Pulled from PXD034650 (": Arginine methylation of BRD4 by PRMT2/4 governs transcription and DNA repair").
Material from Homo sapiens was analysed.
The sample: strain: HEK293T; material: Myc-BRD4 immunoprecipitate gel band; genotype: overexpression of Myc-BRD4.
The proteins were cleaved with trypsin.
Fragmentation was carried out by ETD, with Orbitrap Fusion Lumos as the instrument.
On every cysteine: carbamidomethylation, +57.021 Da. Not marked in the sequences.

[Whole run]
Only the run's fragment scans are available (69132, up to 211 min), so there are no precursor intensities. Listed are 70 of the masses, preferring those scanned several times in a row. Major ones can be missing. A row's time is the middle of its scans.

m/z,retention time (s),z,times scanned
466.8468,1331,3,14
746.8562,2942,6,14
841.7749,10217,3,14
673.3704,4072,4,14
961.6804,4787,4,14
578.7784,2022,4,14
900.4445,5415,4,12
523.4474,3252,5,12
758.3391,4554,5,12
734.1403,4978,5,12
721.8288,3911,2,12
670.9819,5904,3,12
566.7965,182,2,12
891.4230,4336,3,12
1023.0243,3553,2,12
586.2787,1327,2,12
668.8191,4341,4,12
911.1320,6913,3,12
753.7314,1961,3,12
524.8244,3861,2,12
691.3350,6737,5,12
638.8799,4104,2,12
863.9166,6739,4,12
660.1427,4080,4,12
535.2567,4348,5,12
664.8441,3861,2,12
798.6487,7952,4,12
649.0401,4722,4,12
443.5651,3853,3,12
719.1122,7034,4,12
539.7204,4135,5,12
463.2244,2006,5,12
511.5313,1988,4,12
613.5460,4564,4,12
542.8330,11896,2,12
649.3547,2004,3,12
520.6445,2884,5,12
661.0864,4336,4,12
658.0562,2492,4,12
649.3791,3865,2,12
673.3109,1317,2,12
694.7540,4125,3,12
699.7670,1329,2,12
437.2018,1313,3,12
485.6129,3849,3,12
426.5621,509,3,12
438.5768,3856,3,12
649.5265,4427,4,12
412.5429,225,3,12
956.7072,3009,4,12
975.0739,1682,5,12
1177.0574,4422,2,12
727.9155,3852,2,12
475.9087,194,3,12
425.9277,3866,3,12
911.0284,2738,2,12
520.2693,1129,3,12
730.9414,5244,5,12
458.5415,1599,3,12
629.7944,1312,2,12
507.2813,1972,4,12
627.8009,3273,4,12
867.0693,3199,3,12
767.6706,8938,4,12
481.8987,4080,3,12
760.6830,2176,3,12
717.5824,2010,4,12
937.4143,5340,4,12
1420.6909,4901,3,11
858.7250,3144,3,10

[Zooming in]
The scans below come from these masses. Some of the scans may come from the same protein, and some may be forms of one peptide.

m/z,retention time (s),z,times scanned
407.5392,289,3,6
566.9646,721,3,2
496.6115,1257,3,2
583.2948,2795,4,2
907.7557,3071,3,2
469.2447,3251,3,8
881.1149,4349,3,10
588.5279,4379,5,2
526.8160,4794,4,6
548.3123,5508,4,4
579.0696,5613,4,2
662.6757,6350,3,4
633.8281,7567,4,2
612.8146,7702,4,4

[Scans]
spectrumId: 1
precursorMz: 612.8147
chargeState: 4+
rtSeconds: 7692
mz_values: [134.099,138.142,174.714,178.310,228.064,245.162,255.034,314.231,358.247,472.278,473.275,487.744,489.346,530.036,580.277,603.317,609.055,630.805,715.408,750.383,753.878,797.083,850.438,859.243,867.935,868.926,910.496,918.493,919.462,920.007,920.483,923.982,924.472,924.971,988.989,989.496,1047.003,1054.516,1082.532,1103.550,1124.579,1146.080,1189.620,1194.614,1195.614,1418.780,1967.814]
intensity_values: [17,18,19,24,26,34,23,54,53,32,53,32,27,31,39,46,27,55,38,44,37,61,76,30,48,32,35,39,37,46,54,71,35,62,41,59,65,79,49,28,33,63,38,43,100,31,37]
Peptide: QVLDLEDLVFTQGSHFMANKR
Match probability: 99%
Protein: U5 small nuclear ribonucleoprotein 200 kDa helicase (SNRNP200, O75643)
Identified fragments: 472.278 z4, 603.317 z5, 750.383 z6, 487.744 z8^2+, 580.277 z10^2+, 630.805 z11^2+, 753.878 z13^2+, 867.935 z15^2+, 988.989 z17^2+, 245.162 c2, 358.247 c3, 473.275 c4, 715.408 c6, 1418.780 c12, 850.438 c15^2+, 923.982 c16^2+, 989.496 c17^2+, 1146.080 c20^2+

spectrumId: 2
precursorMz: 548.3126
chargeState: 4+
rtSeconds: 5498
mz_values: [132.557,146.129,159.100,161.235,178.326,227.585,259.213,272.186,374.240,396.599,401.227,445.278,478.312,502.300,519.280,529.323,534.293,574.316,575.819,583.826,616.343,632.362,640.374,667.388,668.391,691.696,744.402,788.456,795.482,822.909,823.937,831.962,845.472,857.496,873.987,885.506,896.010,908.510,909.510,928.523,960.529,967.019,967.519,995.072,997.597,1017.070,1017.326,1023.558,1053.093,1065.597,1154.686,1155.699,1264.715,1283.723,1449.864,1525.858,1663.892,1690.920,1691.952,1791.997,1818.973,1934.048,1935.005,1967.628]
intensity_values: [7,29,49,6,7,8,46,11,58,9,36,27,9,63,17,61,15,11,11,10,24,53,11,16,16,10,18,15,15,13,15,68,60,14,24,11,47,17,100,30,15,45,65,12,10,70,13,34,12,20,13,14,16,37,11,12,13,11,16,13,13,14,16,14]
Peptide: KLDAGNQLALIEELHKEIR
Match probability: 99%
Protein: Stalled ribosome sensor GCN1 (GCN1, Q92616)
Identified fragments: 795.482 y6, 159.100 z1, 272.186 z2, 401.227 z3, 529.323 z4, 908.510 z7, 519.280 z8^2+, 575.819 z9^2+, 632.362 z10^2+, 788.456 z13^2+, 845.472 z14^2+, 873.987 z15^2+, 909.510 z16^2+, 967.019 z17^2+, 1023.558 z18^2+, 146.129 c1, 259.213 c2, 374.240 c3, 445.278 c4, 502.300 c5, 616.343 c6, 744.402 c7, 928.523 c9, 1154.686 c11, 1283.723 c12, 1525.858 c14, 831.962 c15^2+, 896.010 c16^2+, 960.529 c17^2+, 1017.070 c18^2+, 667.388 z5+1, 1934.048 z17+1, 967.519 z17^2+ iso1, 1155.699 c11 iso1

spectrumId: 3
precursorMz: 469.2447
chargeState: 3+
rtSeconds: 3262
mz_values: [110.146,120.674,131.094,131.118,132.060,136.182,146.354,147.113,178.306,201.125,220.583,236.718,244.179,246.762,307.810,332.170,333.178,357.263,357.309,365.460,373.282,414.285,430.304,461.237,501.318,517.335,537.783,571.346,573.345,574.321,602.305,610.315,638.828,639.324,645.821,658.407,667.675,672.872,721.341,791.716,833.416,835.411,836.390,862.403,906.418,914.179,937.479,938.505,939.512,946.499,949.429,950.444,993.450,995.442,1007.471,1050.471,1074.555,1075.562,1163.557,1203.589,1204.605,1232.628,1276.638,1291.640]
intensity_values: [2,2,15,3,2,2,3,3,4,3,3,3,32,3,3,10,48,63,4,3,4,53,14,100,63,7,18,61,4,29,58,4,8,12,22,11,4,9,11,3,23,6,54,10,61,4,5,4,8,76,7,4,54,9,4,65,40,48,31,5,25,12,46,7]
Peptide: VSEQLQAKM[Oxidation]PMK
Match probability: 75%
Competing matches: VSEQLQAKMPM[Oxidation]K (20%)
The peaks do not settle the modification site.
Protein: G2/mitotic-specific cyclin-B1 (CCNB1, P14635)
Identified fragments, assuming the first: 147.113 y1, 131.094 z1, 833.416 z7, 946.499 z8, 1074.555 z9, 537.783 z9^2+, 602.305 z10^2+, 645.821 z11^2+, 333.178 c3, 461.237 c4, 574.321 c5, 1276.638 c11, 638.828 c11^2+, 1075.562 z9+1, 1204.605 z10+1, 1291.640 z11+1, 332.170 c3-1, 639.324 c11^2+ iso1

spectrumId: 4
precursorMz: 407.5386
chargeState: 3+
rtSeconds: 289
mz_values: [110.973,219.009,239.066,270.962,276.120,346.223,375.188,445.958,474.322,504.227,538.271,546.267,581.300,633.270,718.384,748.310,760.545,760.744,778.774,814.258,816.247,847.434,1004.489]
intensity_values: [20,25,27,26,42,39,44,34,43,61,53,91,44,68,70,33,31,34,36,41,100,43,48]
Peptide: unknown

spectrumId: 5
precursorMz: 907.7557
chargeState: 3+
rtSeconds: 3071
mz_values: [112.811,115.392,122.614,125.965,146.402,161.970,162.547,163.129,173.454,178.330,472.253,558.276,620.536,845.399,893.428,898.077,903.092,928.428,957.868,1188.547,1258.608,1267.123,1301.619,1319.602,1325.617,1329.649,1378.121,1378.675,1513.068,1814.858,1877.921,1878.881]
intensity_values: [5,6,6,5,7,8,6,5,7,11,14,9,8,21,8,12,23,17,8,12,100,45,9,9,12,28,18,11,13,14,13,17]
Peptide: no peptide assigned

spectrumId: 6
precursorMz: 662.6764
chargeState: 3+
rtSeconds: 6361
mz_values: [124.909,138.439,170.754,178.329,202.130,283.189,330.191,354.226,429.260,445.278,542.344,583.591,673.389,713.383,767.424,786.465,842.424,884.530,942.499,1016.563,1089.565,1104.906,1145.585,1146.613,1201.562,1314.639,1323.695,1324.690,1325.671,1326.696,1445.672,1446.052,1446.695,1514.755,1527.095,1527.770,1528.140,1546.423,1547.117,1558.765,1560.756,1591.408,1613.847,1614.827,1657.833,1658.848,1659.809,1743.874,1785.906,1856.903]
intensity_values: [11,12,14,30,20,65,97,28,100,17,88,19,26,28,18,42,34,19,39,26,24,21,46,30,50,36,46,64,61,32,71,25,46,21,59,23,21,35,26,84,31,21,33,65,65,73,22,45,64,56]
Peptide: unassigned

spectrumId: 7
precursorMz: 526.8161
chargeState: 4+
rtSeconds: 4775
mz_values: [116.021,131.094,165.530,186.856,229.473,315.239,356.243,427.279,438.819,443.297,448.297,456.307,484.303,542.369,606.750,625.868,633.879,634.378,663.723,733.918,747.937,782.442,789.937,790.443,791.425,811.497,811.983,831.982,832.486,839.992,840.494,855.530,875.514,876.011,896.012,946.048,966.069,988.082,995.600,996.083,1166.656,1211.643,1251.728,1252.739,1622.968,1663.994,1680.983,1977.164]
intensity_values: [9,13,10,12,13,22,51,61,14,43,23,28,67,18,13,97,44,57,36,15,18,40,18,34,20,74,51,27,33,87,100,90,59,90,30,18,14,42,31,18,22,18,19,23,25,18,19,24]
Peptide: VVVQVLAEEPEAVLKGAKPK
Match probability: 99%
Protein: Fatty acid synthase (FASN, P49327)
Identified fragments: 131.094 z1, 356.243 z3, 427.279 z4, 484.303 z5, 448.297 z9^2+, 625.868 z12^2+, 782.442 z15^2+, 831.982 z16^2+, 896.012 z17^2+, 663.723 z19^3+, 315.239 c3, 443.297 c4, 542.369 c5, 855.530 c8, 839.992 c16^2+, 875.514 c17^2+, 988.082 c19^2+, 1251.728 z12+1, 832.486 z16^2+ iso1, 840.494 c16^2+ iso1, 876.011 c17^2+ iso1, 1252.739 z12+1 iso1

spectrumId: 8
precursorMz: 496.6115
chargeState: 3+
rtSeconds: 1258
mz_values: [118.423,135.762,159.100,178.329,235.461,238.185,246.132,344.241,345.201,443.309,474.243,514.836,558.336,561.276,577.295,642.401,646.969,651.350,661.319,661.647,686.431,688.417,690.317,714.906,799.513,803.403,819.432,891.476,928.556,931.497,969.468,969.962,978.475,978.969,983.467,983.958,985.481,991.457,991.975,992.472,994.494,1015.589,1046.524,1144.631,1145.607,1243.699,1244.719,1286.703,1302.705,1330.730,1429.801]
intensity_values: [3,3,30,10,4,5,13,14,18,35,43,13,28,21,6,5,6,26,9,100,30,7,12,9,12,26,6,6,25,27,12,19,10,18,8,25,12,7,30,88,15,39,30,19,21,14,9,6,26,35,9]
Peptide: AVRVDKLESEVSR
Match probability: 99%
Protein: Girdin (CCDC88A, Q3V6T2)
Identified fragments: 577.295 y5, 159.100 z1, 246.132 z2, 345.201 z3, 474.243 z4, 561.276 z5, 690.317 z6, 803.403 z7, 931.497 z8, 1046.524 z9, 651.350 z11^2+, 344.241 c3, 443.309 c4, 558.336 c5, 686.431 c6, 799.513 c7, 928.556 c8, 1015.589 c9, 1144.631 c10, 1243.699 c11, 1330.730 c12, 1302.705 z11+1

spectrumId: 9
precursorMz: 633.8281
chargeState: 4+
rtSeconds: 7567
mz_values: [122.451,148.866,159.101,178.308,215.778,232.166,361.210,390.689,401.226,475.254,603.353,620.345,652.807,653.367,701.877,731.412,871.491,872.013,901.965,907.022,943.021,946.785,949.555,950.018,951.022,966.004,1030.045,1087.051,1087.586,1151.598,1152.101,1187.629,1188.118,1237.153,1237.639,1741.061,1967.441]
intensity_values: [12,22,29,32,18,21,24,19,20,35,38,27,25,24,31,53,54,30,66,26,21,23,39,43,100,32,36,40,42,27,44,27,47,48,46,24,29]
Peptide: TIENKQDAVDYLTWTFLYRR
Match probability: 90%
Protein: U5 small nuclear ribonucleoprotein 200 kDa helicase (SNRNP200, O75643)
Identified fragments: 159.101 z1, 620.345 z9^2+, 701.877 z10^2+, 901.965 z14^2+, 966.004 z15^2+, 1030.045 z16^2+, 1087.051 z17^2+, 1151.598 z18^2+, 232.166 c2, 361.210 c3, 475.254 c4, 603.353 c5, 731.412 c6, 1188.118 c19^2+, 1152.101 z18^2+ iso1

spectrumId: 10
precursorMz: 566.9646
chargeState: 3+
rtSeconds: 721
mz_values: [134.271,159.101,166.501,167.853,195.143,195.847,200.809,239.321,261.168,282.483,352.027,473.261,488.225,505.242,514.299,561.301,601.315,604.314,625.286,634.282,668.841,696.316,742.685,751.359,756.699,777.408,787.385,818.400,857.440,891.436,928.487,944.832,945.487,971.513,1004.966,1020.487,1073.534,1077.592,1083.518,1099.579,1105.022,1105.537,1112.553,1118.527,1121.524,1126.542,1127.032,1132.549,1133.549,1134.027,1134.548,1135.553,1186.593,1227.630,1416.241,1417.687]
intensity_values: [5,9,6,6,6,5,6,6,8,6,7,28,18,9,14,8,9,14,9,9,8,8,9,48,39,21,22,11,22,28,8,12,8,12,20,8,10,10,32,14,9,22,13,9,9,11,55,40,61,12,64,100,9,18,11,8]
Peptide: EAPAKLESQAGQQVSR
Match probability: 90%
Protein: Tuberin (TSC2, P49815)
Identified fragments: 159.101 z1, 473.261 z4, 601.315 z5, 857.440 z8, 1186.593 z11, 777.408 z15^2+, 514.299 c5, 971.513 c9, 1099.579 c11, 1227.630 c12

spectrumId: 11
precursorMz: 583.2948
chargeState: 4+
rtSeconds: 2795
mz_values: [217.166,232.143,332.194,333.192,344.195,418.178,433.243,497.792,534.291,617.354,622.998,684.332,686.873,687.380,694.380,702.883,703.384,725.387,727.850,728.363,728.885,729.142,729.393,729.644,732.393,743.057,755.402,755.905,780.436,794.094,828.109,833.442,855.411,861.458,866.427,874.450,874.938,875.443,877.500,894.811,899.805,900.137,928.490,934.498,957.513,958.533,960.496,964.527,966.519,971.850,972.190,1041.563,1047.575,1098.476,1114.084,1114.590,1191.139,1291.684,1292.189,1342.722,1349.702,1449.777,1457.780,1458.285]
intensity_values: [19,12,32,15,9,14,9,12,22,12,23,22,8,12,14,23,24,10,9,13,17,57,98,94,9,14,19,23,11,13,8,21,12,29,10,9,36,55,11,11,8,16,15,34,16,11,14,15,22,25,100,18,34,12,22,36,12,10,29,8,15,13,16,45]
Peptide: no peptide assigned

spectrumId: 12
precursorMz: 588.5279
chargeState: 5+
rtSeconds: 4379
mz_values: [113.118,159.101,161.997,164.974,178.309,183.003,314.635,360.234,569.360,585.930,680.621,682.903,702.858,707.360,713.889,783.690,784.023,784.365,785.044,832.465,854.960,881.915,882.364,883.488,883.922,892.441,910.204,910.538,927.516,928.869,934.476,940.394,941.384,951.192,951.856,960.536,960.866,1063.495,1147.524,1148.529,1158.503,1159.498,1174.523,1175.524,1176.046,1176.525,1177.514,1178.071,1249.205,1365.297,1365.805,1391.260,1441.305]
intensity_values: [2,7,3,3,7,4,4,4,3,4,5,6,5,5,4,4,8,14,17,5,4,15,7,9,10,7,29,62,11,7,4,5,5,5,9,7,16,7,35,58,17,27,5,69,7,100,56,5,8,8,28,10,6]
Peptide: no peptide assigned

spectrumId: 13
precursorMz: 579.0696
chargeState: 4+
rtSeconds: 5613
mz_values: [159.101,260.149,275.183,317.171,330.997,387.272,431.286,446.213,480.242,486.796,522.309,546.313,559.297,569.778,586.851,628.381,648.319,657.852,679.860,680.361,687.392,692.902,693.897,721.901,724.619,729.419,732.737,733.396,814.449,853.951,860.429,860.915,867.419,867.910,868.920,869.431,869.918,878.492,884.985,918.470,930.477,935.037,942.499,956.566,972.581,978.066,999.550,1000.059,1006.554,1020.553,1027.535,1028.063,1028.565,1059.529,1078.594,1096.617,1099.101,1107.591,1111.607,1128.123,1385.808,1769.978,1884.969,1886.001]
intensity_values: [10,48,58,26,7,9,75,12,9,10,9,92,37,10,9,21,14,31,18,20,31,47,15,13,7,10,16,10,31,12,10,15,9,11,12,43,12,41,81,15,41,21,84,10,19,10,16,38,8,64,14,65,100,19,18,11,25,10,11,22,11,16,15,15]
Peptide: TRRDEPTGEVLSLVGKLEGTR
Match probability: 99%
Protein: U5 small nuclear ribonucleoprotein 200 kDa helicase (SNRNP200, O75643)
Identified fragments: 972.581 y9, 159.101 z1, 260.149 z2, 317.171 z3, 446.213 z4, 559.297 z5, 687.392 z6, 956.566 z9, 522.309 z10^2+, 628.381 z12^2+, 692.902 z13^2+, 884.985 z17^2+, 942.499 z18^2+, 1020.553 z19^2+, 732.737 z20^3+, 275.183 c2, 431.286 c3, 546.313 c4, 930.477 c8, 1059.529 c9, 679.860 c12^2+, 814.449 c15^2+, 878.492 c16^2+, 935.037 c17^2+, 999.550 c18^2+, 1028.063 c19^2+, 1078.594 c20^2+, 1385.808 z13+1, 1769.978 z17+1, 680.361 c12^2+ iso1, 1028.565 c19^2+ iso1

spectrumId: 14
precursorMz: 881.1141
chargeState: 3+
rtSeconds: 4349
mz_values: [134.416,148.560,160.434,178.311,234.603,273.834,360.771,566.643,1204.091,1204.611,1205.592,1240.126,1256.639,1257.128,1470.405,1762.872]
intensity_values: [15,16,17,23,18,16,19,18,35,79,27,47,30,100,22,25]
Peptide: no peptide assigned

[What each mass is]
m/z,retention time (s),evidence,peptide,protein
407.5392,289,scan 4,no label,-
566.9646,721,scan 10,EAPAKLESQAGQQVSR,TSC2
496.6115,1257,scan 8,AVRVDKLESEVSR,CCDC88A
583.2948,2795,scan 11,no label,-
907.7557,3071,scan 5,no label,-
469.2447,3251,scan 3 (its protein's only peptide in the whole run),VSEQLQAKM[Oxidation]PMK (site uncertain),CCNB1 (rests on one peptide)
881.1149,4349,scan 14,no label,-
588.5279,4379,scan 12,no label,-
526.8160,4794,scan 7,VVVQVLAEEPEAVLKGAKPK,FASN
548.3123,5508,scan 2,KLDAGNQLALIEELHKEIR,GCN1
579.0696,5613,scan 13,TRRDEPTGEVLSLVGKLEGTR,SNRNP200
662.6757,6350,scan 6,no label,-
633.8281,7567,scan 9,TIENKQDAVDYLTWTFLYRR,SNRNP200
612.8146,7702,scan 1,QVLDLEDLVFTQGSHFMANKR,SNRNP200

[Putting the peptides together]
- Scans 1, 9 and 13: 3 peptides of U5 small nuclear ribonucleoprotein 200 kDa helicase (SNRNP200, O75643). These scans cover residues 31-51, 407-427 and 1744-1763 of its 2136 residues.